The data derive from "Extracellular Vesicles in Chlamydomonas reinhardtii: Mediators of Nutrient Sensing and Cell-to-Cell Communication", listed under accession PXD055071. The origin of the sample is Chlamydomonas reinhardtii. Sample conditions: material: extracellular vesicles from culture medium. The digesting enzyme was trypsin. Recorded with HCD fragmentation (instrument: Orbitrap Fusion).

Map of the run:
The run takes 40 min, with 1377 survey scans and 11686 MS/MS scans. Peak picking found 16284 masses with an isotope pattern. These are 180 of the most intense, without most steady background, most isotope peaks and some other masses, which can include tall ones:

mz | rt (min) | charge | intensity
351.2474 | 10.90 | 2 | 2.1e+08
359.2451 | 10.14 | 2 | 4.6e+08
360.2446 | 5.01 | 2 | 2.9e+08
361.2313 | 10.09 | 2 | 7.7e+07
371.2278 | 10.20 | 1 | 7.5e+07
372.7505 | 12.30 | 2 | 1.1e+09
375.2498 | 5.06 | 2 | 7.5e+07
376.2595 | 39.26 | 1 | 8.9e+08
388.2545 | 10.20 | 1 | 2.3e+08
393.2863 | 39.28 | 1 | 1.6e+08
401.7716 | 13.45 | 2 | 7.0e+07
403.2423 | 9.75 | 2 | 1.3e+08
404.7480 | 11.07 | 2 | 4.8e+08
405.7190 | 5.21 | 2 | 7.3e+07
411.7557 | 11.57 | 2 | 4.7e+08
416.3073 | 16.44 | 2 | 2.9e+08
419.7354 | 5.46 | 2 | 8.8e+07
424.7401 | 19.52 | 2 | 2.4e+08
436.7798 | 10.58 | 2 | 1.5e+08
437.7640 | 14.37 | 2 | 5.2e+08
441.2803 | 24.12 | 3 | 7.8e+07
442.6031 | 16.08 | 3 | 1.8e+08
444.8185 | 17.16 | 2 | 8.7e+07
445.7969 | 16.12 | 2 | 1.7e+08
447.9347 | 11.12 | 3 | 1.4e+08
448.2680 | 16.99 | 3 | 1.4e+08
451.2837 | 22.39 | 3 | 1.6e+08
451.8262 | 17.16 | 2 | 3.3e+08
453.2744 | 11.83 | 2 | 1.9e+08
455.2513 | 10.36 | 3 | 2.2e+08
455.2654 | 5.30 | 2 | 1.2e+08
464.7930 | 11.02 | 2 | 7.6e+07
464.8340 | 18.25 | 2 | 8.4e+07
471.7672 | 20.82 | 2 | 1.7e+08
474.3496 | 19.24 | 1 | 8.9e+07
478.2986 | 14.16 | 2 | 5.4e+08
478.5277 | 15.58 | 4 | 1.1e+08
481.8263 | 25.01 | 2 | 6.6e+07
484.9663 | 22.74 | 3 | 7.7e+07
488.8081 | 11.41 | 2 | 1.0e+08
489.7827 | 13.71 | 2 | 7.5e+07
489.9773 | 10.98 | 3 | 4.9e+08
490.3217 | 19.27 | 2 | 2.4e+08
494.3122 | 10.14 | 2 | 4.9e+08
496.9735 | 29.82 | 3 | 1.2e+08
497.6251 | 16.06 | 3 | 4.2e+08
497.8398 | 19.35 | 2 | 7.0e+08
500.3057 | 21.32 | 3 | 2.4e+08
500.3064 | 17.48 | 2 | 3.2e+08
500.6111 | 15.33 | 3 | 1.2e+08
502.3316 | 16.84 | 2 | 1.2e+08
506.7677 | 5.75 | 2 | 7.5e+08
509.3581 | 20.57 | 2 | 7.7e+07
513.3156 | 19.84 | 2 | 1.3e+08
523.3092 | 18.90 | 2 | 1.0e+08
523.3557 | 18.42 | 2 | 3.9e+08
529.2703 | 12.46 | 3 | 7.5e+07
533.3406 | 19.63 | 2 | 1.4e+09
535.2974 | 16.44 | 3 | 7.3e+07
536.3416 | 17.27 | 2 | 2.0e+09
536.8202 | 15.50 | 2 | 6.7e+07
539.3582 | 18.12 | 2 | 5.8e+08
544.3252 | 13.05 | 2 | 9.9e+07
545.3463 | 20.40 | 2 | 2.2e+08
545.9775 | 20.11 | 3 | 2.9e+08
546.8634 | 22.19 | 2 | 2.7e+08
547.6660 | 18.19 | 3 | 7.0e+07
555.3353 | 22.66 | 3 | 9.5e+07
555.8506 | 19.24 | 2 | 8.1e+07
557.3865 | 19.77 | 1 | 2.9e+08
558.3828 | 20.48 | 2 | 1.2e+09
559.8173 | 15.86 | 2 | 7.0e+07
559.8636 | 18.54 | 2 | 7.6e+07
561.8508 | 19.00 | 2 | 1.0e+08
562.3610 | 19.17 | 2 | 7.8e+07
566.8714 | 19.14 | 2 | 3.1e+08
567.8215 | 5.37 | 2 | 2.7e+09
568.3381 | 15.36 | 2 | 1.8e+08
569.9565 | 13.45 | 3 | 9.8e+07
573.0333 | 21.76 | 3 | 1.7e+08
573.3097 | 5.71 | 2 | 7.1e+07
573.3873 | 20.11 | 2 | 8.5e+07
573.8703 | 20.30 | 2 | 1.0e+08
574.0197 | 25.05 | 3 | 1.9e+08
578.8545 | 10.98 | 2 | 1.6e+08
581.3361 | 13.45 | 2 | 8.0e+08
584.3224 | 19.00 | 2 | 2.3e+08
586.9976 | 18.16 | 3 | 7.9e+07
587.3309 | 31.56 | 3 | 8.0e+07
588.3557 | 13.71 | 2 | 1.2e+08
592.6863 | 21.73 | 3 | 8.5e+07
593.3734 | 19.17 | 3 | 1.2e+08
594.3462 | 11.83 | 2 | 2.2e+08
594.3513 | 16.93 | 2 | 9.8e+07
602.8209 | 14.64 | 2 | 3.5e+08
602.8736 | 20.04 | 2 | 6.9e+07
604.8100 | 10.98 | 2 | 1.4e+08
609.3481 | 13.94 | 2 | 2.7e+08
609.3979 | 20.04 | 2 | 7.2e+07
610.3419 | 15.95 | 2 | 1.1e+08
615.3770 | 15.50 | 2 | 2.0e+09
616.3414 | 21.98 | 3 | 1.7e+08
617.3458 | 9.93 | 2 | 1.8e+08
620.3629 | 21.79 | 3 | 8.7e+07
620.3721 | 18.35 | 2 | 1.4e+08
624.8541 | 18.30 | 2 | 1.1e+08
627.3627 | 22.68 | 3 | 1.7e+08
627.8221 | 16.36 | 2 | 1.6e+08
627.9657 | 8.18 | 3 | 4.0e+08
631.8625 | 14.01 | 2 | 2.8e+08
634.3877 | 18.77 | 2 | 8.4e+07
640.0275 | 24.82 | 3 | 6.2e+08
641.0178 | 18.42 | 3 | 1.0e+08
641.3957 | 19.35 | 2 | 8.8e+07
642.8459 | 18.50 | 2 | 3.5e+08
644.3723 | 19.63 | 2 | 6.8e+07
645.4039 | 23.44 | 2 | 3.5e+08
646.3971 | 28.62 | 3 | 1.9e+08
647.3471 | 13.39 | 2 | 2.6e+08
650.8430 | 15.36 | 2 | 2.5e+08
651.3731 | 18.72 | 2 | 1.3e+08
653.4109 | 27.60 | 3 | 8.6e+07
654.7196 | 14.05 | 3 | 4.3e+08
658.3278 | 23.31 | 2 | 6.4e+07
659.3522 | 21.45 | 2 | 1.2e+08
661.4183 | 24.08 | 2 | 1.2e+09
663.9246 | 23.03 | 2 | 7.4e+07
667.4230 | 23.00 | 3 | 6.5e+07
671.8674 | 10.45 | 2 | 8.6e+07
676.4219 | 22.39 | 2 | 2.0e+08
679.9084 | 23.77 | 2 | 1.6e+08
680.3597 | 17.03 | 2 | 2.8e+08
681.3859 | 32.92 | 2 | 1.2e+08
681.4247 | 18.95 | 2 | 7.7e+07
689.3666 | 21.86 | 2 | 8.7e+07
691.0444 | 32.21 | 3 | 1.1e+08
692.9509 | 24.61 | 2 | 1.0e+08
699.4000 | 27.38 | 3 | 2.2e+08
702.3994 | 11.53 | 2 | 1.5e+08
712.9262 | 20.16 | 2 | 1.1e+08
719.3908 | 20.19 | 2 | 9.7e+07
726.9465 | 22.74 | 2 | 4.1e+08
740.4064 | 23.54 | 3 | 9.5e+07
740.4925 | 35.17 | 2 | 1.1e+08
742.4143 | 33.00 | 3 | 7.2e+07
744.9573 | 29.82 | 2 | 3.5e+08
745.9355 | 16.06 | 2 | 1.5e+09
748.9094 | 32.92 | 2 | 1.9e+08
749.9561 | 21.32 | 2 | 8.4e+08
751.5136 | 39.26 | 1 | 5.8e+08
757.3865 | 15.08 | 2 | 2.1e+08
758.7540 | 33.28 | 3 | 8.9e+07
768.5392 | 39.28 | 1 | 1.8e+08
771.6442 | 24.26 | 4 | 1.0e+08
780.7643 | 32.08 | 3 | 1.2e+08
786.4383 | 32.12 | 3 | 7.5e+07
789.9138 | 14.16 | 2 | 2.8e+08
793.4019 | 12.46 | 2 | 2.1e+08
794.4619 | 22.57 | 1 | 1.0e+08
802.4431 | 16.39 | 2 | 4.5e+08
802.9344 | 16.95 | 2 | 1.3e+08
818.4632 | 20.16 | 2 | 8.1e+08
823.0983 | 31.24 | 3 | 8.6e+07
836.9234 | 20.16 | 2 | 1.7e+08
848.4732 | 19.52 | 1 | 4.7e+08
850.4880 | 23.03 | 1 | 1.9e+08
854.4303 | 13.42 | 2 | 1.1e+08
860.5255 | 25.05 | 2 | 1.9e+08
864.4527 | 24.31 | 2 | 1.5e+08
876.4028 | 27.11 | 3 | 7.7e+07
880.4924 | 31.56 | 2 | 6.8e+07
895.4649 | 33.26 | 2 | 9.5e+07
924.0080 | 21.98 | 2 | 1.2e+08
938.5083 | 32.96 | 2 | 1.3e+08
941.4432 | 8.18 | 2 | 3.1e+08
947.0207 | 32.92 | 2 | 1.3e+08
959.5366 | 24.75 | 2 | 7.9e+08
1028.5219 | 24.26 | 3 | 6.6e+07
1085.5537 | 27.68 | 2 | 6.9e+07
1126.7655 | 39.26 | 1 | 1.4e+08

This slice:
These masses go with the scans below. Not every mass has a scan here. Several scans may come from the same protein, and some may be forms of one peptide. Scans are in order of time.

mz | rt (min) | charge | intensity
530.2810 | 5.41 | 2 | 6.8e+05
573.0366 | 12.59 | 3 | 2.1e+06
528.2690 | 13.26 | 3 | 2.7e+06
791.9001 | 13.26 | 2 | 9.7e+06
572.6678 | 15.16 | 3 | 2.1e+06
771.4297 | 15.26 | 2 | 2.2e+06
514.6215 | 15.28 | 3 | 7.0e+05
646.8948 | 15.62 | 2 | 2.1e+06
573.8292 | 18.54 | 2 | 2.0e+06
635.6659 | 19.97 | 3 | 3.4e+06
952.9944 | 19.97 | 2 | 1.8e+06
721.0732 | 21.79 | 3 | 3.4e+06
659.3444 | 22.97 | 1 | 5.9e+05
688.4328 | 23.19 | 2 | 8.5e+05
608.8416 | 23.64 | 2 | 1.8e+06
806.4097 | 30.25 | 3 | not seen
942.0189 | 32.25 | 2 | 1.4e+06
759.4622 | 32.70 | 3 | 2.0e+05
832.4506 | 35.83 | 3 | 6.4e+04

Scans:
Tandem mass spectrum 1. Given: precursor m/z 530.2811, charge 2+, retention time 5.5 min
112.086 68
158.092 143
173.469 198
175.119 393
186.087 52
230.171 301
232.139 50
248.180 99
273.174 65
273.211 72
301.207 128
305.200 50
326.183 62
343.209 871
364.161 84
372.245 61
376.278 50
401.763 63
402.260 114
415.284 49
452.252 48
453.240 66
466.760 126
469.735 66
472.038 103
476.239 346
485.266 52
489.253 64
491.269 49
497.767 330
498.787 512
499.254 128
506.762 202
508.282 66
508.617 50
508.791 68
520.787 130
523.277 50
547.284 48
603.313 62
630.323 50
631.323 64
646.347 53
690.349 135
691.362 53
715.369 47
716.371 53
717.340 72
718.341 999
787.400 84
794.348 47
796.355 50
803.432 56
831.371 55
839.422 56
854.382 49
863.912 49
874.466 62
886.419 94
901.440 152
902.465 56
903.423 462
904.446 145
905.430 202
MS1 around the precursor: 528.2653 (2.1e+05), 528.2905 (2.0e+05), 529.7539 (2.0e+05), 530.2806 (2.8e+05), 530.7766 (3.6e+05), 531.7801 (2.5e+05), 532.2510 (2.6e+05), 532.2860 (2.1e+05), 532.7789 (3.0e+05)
Marked peaks: no assignments
Leading candidate: not identified

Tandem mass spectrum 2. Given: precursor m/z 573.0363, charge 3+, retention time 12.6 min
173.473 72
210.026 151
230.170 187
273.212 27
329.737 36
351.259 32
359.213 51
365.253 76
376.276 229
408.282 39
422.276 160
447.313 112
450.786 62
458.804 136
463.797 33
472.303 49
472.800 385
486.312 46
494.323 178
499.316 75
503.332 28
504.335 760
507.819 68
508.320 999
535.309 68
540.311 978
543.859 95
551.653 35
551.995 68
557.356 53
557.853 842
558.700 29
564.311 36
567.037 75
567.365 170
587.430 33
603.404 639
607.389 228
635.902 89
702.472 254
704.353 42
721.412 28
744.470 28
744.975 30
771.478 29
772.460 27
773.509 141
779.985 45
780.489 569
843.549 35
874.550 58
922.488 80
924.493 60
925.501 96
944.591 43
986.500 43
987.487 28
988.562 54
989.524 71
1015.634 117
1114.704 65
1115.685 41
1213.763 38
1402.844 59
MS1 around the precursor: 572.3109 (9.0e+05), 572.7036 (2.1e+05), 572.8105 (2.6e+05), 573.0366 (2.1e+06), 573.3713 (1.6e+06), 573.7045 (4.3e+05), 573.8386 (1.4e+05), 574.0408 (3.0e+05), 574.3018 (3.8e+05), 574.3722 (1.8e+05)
Marked peaks: 376.28 is y1 | 447.31 is y2 | 504.34 is y3 | 603.40 is y4 | 702.47 is y5 | 773.51 is y6 | 874.55 is y7 | 587.43 is b1 | 329.74 is b2++ | 365.25 is b3++ | 843.55 is b4 | 422.28 is b4++ | 944.59 is b5 | 472.80 is b5++ | 1015.63 is b6 | 508.32 is b6++ | 1114.70 is b7 | 557.85 is b7++ | 1213.76 is b8 | 607.39 is b8++ | 635.90 is b9++ | 463.80 is b5-H2O++ | 499.32 is b6-H2O++ | 567.04 is prec-H2O+++ | 567.37 is prec-NH3+++ | 230.17 is whole tag
Leading candidate: [TMT6plex]-K[TMT6plex]AANTAVVGAK[TMT6plex]
Probability correct: 99%
Not ruled out: nothing close

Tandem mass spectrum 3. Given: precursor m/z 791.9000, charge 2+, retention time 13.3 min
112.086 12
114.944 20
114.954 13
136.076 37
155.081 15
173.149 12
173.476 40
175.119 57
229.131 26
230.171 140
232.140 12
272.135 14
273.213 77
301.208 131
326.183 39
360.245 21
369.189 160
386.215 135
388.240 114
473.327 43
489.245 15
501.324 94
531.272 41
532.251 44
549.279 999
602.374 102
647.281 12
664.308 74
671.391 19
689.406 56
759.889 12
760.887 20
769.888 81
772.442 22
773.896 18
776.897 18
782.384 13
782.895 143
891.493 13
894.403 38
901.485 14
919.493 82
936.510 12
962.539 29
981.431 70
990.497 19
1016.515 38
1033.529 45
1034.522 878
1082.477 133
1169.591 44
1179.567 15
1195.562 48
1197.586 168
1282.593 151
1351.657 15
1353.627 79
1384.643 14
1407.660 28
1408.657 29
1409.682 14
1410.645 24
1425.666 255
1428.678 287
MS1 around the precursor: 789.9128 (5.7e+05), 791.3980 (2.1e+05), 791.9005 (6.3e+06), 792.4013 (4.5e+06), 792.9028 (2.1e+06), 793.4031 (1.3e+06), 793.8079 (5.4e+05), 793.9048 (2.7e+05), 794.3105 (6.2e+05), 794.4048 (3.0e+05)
Marked peaks: 175.12 is y1 | 232.14 is y2 | 386.22 is y4 | 549.28 is y5 | 664.31 is y6 | 894.40 is y8 | 981.43 is y9 | 1082.48 is y10 | 1195.56 is y11 | 1282.59 is y12 | 301.21 is b1 | 388.24 is b2 | 501.32 is b3 | 602.37 is b4 | 689.41 is b5 | 919.49 is b7 | 1034.52 is b8 | 1197.59 is b9 | 1351.66 is b11 | 272.14 is y3-NH3 | 369.19 is y4-NH3 | 532.25 is y5-NH3 | 647.28 is y6-NH3 | 671.39 is b5-H2O | 772.44 is b6-H2O | 901.49 is b7-H2O | 1016.52 is b8-H2O | 1179.57 is b9-H2O | 273.21 is a1 | 360.25 is a2 | 473.33 is a3 | 1169.59 is a9 | 782.90 is prec-H2O++ | 155.08 is int(PG) | 112.09 is imm. R-NH3 | 136.08 is imm. Y | 230.17 is whole tag
Leading candidate: [TMT6plex]-ASLTSTEDYPGGR
Probability correct: 99%
Not ruled out: nothing close

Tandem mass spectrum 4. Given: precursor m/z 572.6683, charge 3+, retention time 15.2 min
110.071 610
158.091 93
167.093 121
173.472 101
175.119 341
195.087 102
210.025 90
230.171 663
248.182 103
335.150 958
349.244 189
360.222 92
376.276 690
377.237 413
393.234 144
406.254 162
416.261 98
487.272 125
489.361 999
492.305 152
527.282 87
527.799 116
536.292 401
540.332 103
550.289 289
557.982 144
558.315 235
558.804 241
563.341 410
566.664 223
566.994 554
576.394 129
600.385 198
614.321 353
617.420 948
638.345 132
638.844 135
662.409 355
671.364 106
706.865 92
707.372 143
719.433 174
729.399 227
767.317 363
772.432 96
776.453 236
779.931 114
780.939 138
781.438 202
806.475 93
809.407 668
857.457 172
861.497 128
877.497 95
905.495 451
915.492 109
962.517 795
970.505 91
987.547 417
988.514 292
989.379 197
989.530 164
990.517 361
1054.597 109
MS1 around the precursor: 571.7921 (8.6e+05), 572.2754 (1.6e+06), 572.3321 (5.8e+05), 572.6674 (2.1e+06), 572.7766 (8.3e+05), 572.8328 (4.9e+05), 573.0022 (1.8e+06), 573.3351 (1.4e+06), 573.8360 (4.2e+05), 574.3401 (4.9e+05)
Marked peaks: 376.28 is y1 | 489.36 is y2 | 617.42 is y3 | 406.25 is y5++ | 527.80 is y8++ | 393.23 is b1 | 492.31 is b2 | 563.34 is b3 | 662.41 is b4 | 719.43 is b5 | 776.45 is b6 | 905.50 is b7 | 962.52 is b8 | 550.29 is b9++ | 614.32 is b10++ | 877.50 is a7 | 566.66 is prec-H2O+++ | 566.99 is prec-NH3+++ | 167.09 is int(GH-CO) | 195.09 is int(GH) | 110.07 is imm. H | 230.17 is whole tag
Leading candidate: [TMT6plex]-YVAVGGEGHQLK[TMT6plex]
Probability correct: 99%
Not ruled out: nothing close

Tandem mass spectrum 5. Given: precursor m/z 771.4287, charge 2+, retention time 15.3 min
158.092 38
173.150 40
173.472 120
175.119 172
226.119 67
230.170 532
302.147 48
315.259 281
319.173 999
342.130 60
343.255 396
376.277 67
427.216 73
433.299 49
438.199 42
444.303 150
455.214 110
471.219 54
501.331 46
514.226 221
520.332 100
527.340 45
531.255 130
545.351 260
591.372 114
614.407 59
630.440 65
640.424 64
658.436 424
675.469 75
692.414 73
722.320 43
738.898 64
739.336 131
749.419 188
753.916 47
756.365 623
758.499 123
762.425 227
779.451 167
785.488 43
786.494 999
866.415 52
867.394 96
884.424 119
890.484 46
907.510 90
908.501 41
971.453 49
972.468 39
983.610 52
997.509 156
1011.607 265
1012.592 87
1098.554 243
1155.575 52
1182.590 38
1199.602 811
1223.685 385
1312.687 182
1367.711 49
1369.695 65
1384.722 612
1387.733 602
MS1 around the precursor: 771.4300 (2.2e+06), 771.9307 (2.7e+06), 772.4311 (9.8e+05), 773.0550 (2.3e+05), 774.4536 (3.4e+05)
Marked peaks: 175.12 is y1 | 319.17 is y3 | 531.26 is y5 | 756.37 is y7 | 884.42 is y8 | 997.51 is y9 | 1098.55 is y10 | 1199.60 is y11 | 343.26 is b1 | 444.30 is b2 | 545.35 is b3 | 658.44 is b4 | 786.49 is b5 | 1011.61 is b7 | 1223.69 is b9 | 158.09 is y1-NH3 | 302.15 is y3-NH3 | 514.23 is y5-NH3 | 739.34 is y7-NH3 | 866.42 is y8-H2O | 867.39 is y8-NH3 | 527.34 is b3-H2O | 640.42 is b4-H2O | 315.26 is a1 | 630.44 is a4 | 758.50 is a5 | 983.61 is a7 | 762.43 is prec-H2O++ | 226.12 is int(QP) | 438.20 is int(PQPD) | 230.17 is whole tag
Leading candidate: [TMT6plex]-ITTLQPQPDGSR
Probability correct: 99%
Not ruled out: nothing close

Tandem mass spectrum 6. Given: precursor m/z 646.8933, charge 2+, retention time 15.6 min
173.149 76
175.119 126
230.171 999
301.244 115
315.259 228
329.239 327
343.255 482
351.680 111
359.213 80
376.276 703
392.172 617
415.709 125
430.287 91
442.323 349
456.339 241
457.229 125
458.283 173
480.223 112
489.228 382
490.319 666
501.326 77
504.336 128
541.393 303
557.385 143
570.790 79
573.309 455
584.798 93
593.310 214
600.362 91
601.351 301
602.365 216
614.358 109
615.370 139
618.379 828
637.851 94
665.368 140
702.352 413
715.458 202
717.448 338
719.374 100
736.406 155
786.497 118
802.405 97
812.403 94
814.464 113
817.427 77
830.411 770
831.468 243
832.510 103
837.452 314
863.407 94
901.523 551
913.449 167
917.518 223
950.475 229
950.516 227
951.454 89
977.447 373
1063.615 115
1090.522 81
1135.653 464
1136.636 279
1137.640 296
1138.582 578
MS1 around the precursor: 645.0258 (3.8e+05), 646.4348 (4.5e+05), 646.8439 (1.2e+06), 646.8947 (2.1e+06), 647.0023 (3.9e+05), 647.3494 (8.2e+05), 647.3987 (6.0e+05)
Marked peaks: 376.28 is y1 | 665.37 is y4 | 736.41 is y5 | 837.45 is y6 | 343.26 is b1 | 456.34 is b2 | 557.39 is b3 | 715.46 is b5 | 917.52 is b7 | 719.37 is y5-NH3 | 315.26 is a1 | 230.17 is whole tag
Leading candidate: [TMT6plex]-LITASSDK[TMT6plex]
Probability correct: 99%
Not ruled out: nothing close
Likely interfering peptide: [TMT6plex]-LSATLADC[Carbamidomethyl]GR/2 at m/z 646.85, with 175.12 is y1 | 392.17 is y3 | 430.29 is b2 | 501.33 is b3 | 786.50 is b6 | 863.41 is y8 | 901.52 is b7

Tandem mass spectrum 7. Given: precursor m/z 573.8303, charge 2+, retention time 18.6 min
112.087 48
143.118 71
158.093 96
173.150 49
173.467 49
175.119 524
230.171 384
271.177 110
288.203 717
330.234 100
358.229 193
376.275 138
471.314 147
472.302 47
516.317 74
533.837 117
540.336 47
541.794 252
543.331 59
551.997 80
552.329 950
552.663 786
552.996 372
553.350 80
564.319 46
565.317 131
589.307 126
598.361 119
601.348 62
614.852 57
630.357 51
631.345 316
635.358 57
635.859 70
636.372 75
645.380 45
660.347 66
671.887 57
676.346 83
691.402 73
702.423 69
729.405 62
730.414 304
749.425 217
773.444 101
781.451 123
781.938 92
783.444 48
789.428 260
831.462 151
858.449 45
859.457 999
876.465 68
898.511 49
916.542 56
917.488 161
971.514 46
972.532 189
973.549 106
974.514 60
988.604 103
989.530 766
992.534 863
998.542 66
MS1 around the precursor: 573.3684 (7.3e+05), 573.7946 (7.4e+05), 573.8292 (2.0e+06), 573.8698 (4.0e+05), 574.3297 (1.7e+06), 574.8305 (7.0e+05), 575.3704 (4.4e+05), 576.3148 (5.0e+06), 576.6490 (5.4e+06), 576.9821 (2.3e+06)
Marked peaks: 175.12 is y1 | 288.20 is y2 | 516.32 is y4 | 676.35 is y5 | 789.43 is y6 | 358.23 is b1 | 471.31 is b2 | 631.35 is b3 | 730.41 is b4 | 859.46 is b5 | 972.53 is b6 | 158.09 is y1-NH3 | 271.18 is y2-NH3 | 330.23 is a1 | 702.42 is a4 | 831.46 is a5 | 565.32 is prec-NH3++ | 112.09 is imm. R-NH3 | 230.17 is whole tag
Leading candidate: [TMT6plex]-QLC[Carbamidomethyl]VELR
Probability correct: 99%
Not ruled out: nothing close

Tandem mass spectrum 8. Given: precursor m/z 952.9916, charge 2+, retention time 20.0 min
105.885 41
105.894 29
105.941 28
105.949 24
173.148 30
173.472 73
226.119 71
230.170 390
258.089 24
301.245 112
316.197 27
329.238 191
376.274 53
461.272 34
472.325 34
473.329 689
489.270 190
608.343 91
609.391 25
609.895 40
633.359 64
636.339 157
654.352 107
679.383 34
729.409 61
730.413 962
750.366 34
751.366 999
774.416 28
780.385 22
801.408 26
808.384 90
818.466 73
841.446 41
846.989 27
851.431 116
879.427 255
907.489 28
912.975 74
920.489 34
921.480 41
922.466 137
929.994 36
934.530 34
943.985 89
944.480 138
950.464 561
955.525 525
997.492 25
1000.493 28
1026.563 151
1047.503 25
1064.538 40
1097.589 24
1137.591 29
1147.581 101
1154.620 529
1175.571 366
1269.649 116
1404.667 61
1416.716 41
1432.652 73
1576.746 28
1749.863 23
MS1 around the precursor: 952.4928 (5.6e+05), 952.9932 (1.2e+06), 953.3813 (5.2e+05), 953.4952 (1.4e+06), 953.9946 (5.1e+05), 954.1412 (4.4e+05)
Marked peaks: 376.27 is y1 | 473.33 is y2 | 633.36 is y3 | 730.41 is y4 | 955.53 is y6 | 1026.56 is y7 | 1097.59 is y8 | 1154.62 is y9 | 1269.65 is y10 | 1416.72 is y11 | 1576.75 is y12 | 329.24 is b1 | 489.27 is b2 | 636.34 is b3 | 751.37 is b4 | 808.38 is b5 | 879.43 is b6 | 950.46 is b7 | 1047.50 is b8 | 1175.57 is b9 | 1432.65 is b11 | 841.45 is y5-NH3 | 1137.59 is y9-NH3 | 301.25 is a1 | 461.27 is a2 | 608.34 is a3 | 851.43 is a6 | 922.47 is a7 | 1147.58 is a9 | 1404.67 is a11 | 943.99 is prec-H2O++ | 944.48 is prec-NH3++ | 226.12 is int(PQ) | 258.09 is int(PC[Carbamidomethyl]) | 230.17 is whole tag
Leading candidate: [TMT6plex]-VC[Carbamidomethyl]FN[Deamidated]GAAPQPC[Carbamidomethyl]PK[TMT6plex]
Probability correct: 99%
Not ruled out: nothing close

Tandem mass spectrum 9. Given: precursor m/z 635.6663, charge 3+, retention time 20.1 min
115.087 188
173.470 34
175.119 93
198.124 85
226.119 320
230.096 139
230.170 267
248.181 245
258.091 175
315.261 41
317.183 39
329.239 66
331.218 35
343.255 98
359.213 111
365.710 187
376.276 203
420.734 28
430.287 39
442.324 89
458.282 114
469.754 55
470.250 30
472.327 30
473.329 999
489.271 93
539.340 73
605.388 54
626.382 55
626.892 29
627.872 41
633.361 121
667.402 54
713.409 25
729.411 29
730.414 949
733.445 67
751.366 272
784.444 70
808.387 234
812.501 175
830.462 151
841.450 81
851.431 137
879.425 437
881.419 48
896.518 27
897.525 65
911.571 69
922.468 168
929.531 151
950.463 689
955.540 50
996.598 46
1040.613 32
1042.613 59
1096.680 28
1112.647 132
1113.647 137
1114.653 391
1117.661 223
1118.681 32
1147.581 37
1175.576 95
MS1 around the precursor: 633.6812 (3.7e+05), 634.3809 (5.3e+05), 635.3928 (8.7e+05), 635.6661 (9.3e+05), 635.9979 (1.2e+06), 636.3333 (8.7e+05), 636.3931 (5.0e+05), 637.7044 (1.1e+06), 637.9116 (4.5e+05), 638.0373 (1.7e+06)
The same neutral mass as scan 8, in a different charge state and at about the same time. The peaks in common include that scan's b5, b6, b7, b9, y1, y2, y3 and y4.
Marked peaks: 376.28 is y1 | 473.33 is y2 | 633.36 is y3 | 317.18 is y3++ | 730.41 is y4 | 365.71 is y4++ | 329.24 is b1 | 489.27 is b2 | 751.37 is b4 | 808.39 is b5 | 879.43 is b6 | 950.46 is b7 | 1175.58 is b9 | 841.45 is y5-NH3 | 469.75 is y6-NH3++ | 851.43 is a6 | 922.47 is a7 | 1147.58 is a9 | 198.12 is int(PQ-CO) | 226.12 is int(PQ) | 230.10 is int(PC[Carbamidomethyl]-CO) | 258.09 is int(PC[Carbamidomethyl]) | 230.17 is whole tag
Leading candidate: [TMT6plex]-VC[Carbamidomethyl]FN[Deamidated]GAAPQPC[Carbamidomethyl]PK[TMT6plex]
Probability correct: 98%
Not ruled out: nothing close

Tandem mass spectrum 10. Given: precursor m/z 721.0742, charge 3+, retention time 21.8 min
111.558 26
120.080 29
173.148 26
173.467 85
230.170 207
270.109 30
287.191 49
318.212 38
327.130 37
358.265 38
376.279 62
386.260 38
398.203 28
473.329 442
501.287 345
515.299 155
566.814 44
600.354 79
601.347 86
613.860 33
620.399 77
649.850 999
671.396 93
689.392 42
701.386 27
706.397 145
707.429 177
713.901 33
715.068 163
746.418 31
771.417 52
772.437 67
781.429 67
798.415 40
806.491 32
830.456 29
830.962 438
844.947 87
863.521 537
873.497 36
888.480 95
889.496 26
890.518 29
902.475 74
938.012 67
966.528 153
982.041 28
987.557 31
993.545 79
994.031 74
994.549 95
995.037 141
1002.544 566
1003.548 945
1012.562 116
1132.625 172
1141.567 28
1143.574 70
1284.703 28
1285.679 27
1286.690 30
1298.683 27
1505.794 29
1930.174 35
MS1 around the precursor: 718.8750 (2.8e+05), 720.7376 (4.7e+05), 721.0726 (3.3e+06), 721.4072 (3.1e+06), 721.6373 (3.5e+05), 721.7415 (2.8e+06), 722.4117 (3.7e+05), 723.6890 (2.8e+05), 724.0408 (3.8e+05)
Marked peaks: 376.28 is y1 | 473.33 is y2 | 620.40 is y3 | 707.43 is y4 | 806.49 is y5 | 863.52 is y6 | 1132.63 is y9 | 566.81 is y9++ | 781.43 is y13++ | 830.96 is y14++ | 888.48 is y15++ | 938.01 is y16++ | 287.19 is b1 | 386.26 is b2 | 501.29 is b3 | 600.35 is b4 | 671.40 is b5 | 772.44 is b6 | 873.50 is b7 | 515.30 is b8++ | 1298.68 is b11 | 649.85 is b11++ | 771.42 is b14++ | 844.95 is b15++ | 1012.56 is b8-NH3 | 358.27 is a2 | 715.07 is prec-H2O+++ | 270.11 is int(PGD) | 327.13 is int(PGDG) | 120.08 is imm. F | 230.17 is whole tag
Leading candidate: [TMT6plex]-GVDVATTRPGDGVSFPK[TMT6plex]
Probability correct: 99%
Not ruled out: nothing close

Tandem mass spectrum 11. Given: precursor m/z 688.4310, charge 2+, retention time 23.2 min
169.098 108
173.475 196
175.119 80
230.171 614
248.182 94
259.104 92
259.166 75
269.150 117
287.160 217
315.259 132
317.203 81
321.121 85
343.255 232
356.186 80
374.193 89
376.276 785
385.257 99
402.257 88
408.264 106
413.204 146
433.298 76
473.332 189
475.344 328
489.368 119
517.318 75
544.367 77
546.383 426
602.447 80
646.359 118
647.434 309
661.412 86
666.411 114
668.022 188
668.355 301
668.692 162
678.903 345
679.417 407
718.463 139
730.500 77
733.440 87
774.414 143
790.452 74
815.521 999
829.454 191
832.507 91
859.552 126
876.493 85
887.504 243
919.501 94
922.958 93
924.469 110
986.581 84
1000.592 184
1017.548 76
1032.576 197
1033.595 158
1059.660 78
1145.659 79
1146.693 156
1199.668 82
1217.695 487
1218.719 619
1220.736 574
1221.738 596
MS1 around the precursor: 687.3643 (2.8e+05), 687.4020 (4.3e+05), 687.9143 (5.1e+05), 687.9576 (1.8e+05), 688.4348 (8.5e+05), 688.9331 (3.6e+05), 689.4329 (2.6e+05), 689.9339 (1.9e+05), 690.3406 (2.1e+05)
Marked peaks: 376.28 is y1 | 489.37 is y2 | 602.45 is y3 | 730.50 is y4 | 859.55 is y5 | 1059.66 is y7 | 317.20 is b1 | 517.32 is b3 | 646.36 is b4 | 774.41 is b5 | 887.50 is b6 | 1000.59 is b7 | 679.42 is prec-H2O++ | 230.17 is whole tag
Leading candidate: [TMT6plex]-STVEQLIK[TMT6plex]
Probability correct: 99%
Not ruled out: nothing close

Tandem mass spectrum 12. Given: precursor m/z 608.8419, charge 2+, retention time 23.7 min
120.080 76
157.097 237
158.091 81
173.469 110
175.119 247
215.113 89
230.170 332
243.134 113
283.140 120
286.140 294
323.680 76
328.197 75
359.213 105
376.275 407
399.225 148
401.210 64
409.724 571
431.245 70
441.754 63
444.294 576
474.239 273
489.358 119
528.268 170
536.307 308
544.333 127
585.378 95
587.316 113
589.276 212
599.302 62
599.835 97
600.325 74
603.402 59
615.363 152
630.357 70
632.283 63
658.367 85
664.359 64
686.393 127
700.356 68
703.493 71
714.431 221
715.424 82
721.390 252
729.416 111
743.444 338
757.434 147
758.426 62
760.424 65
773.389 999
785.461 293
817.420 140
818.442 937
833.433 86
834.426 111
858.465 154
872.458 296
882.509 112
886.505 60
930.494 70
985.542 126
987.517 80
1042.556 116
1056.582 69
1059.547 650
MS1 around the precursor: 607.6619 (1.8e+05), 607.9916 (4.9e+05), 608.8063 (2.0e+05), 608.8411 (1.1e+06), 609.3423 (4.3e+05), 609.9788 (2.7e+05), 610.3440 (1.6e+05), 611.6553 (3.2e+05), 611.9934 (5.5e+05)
Marked peaks: 175.12 is y1 | 444.29 is y4 | 630.36 is y6 | 743.44 is y7 | 858.47 is y8 | 359.21 is b1 | 474.24 is b2 | 658.37 is b4 | 773.39 is b5 | 872.46 is b6 | 985.54 is b7 | 1042.56 is b8 | 158.09 is y1-NH3 | 215.11 is y2-NH3 | 328.20 is y3-NH3 | 599.84 is prec-H2O++ | 600.33 is prec-NH3++ | 286.14 is int(ADV) | 399.23 is int(LADV) | 230.17 is whole tag
Leading candidate: [TMT6plex]-EDLADVLGR
Probability correct: 99%
Not ruled out: nothing close

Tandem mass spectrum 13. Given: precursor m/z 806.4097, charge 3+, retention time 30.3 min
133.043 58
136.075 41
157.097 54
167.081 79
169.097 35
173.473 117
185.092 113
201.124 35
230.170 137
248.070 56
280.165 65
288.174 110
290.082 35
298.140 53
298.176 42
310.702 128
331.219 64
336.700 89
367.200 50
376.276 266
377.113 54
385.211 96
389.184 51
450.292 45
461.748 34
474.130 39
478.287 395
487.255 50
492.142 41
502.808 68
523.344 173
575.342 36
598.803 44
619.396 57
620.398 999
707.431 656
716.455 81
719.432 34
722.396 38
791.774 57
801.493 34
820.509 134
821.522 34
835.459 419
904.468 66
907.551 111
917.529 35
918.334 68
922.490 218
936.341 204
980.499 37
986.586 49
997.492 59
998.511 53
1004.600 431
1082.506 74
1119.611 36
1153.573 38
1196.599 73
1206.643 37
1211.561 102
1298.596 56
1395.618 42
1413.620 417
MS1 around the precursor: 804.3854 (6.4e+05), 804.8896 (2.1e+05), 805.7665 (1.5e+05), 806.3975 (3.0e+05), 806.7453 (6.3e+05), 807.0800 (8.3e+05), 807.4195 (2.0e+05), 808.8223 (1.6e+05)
Marked peaks: 376.28 is y1 | 523.34 is y2 | 620.40 is y3 | 310.70 is y3++ | 707.43 is y4 | 820.51 is y5 | 907.55 is y6 | 1004.60 is y7 | 502.81 is y7++ | 1206.64 is y9 | 331.22 is b1 | 478.29 is b2 | 575.34 is b3 | 835.46 is b5 | 922.49 is b6 | 1082.51 is b7 | 1211.56 is b8 | 1298.60 is b9 | 1413.62 is b10 | 986.59 is y7-H2O | 904.47 is b6-H2O | 1395.62 is b10-H2O | 450.29 is a2 | 157.10 is int(PS-CO) | 167.08 is int(PS-H2O) | 185.09 is int(PS) | 201.12 is int(SL) | 248.07 is int(SC[Carbamidomethyl]) | 280.17 is int(PSL-H2O) | 290.08 is int(C[Carbamidomethyl]E) | 298.18 is int(PSL) | 377.11 is int(SC[Carbamidomethyl]E) | 385.21 is int(PSLS) | 492.14 is int(C[Carbamidomethyl]ESD) | 133.04 is imm. C(cam) | 136.08 is imm. Y | 230.17 is whole tag
Leading candidate: [TMT6plex]-TFPPYSC[Carbamidomethyl]ESDPSLSPFK[TMT6plex]
Probability correct: 99%
Not ruled out: nothing close

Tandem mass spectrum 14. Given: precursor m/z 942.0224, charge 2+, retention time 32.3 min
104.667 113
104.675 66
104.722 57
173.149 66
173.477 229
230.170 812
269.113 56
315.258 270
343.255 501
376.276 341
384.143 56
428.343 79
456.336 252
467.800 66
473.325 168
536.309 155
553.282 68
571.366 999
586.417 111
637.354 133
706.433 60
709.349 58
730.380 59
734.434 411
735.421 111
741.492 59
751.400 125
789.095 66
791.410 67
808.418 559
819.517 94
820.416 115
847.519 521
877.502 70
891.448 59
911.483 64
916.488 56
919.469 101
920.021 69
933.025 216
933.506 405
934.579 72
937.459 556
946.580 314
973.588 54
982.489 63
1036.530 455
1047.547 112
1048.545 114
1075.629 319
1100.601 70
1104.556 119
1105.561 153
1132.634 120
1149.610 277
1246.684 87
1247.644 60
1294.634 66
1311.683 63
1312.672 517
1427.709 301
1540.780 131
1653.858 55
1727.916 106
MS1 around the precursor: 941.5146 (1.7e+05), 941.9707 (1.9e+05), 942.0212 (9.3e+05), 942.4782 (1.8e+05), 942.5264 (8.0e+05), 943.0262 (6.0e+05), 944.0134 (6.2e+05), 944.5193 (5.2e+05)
Marked peaks: no assignments
Leading candidate: unknown

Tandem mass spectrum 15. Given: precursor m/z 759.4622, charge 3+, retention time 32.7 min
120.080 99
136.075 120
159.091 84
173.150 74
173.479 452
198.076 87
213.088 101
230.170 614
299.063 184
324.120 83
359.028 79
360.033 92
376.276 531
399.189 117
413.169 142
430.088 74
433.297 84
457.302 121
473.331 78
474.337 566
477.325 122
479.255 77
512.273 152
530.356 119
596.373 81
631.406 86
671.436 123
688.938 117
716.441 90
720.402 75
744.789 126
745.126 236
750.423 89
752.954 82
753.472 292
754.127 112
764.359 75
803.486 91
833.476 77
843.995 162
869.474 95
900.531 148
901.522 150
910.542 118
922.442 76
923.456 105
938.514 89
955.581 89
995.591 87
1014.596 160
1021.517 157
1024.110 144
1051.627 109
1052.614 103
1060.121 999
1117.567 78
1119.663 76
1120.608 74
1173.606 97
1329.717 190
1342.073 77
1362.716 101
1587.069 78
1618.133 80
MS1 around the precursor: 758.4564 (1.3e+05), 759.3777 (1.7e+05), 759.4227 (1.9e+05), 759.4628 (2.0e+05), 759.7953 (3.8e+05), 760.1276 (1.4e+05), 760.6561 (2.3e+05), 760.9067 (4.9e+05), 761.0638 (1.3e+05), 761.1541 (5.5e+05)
Marked peaks: 376.28 is y1 | 477.33 is y2 | 474.34 is y4++ | 596.37 is y6++ | 752.95 is y9++ | 803.49 is y10++ | 910.54 is y12++ | 995.59 is y14++ | 457.30 is b3 | 671.44 is b5 | 901.52 is b7 | 1014.60 is b8 | 1329.72 is b11 | 844.00 is b12++ | 900.53 is b13++ | 753.47 is prec-H2O+++ | 230.17 is whole tag
Leading candidate: [TMT6plex]-GGLTLTEIAEDK[TMT6plex]LTK[TMT6plex]
Probability correct: 99%
Not ruled out: nothing close

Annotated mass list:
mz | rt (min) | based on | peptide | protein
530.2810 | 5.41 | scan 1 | unlabelled | -
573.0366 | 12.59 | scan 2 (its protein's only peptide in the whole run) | [TMT6plex]-K[TMT6plex]AANTAVVGAK[TMT6plex] | Uncharacterized protein (A0A2K3E057) (rests on one peptide)
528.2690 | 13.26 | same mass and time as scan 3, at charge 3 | [TMT6plex]-ASLTSTEDYPGGR | Pherophorin domain-containing protein (A0A2K3E1Q2)
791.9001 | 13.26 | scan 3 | [TMT6plex]-ASLTSTEDYPGGR | Pherophorin domain-containing protein (A0A2K3E1Q2)
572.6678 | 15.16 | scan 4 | [TMT6plex]-YVAVGGEGHQLK[TMT6plex] | Uncharacterized protein (A0A2K3CQ53)
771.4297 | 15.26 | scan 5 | [TMT6plex]-ITTLQPQPDGSR | Uncharacterized protein (A0A2K3CQ53)
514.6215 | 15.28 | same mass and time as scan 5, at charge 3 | [TMT6plex]-ITTLQPQPDGSR | Uncharacterized protein (A0A2K3CQ53)
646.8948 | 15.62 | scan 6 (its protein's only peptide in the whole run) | [TMT6plex]-LITASSDK[TMT6plex] | DAW1 (rests on one peptide)
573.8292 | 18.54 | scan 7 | [TMT6plex]-QLC[Carbamidomethyl]VELR | Pherophorin domain-containing protein (A8IQY5)
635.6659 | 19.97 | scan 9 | [TMT6plex]-VC[Carbamidomethyl]FN[Deamidated]GAAPQPC[Carbamidomethyl]PK[TMT6plex] | Pherophorin domain-containing protein (A8IQY5)
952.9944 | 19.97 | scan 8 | [TMT6plex]-VC[Carbamidomethyl]FN[Deamidated]GAAPQPC[Carbamidomethyl]PK[TMT6plex] | Pherophorin domain-containing protein (A8IQY5)
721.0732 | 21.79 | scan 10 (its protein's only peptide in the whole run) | [TMT6plex]-GVDVATTRPGDGVSFPK[TMT6plex] | peptidylprolyl isomerase (A8HUK0) (rests on one peptide)
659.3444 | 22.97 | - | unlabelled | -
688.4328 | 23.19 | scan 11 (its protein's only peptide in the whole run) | [TMT6plex]-STVEQLIK[TMT6plex] | Uncharacterized protein (A0A2K3D1N3) (rests on one peptide)
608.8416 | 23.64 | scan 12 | [TMT6plex]-EDLADVLGR | Intron-binding protein aquarius (A0A2K3DR41)
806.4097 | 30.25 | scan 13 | [TMT6plex]-TFPPYSC[Carbamidomethyl]ESDPSLSPFK[TMT6plex] | Pherophorin domain-containing protein (A8IQY5)
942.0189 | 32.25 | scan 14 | unlabelled | -
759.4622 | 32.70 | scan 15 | [TMT6plex]-GGLTLTEIAEDK[TMT6plex]LTK[TMT6plex] | Intron-binding protein aquarius (A0A2K3DR41)
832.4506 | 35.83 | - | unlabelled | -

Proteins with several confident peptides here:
- Scans 4 and 5: 2 peptides of Uncharacterized protein (CHLRE_17g718650v5, A0A2K3CQ53). These scans cover residues 190-201 and 301-312 of its 462 residues.
- Scans 7, 8, 9 and 13: 3 peptides of Pherophorin domain-containing protein (CHLRE_17g696500v5, A8IQY5). These scans cover residues 34-50, 66-78 and 339-345 of its 383 residues.
- Scans 12 and 15: 2 peptides of Intron-binding protein aquarius (CHLRE_06g300750v5, A0A2K3DR41). These scans cover residues 110-124 and 832-840 of its 1844 residues.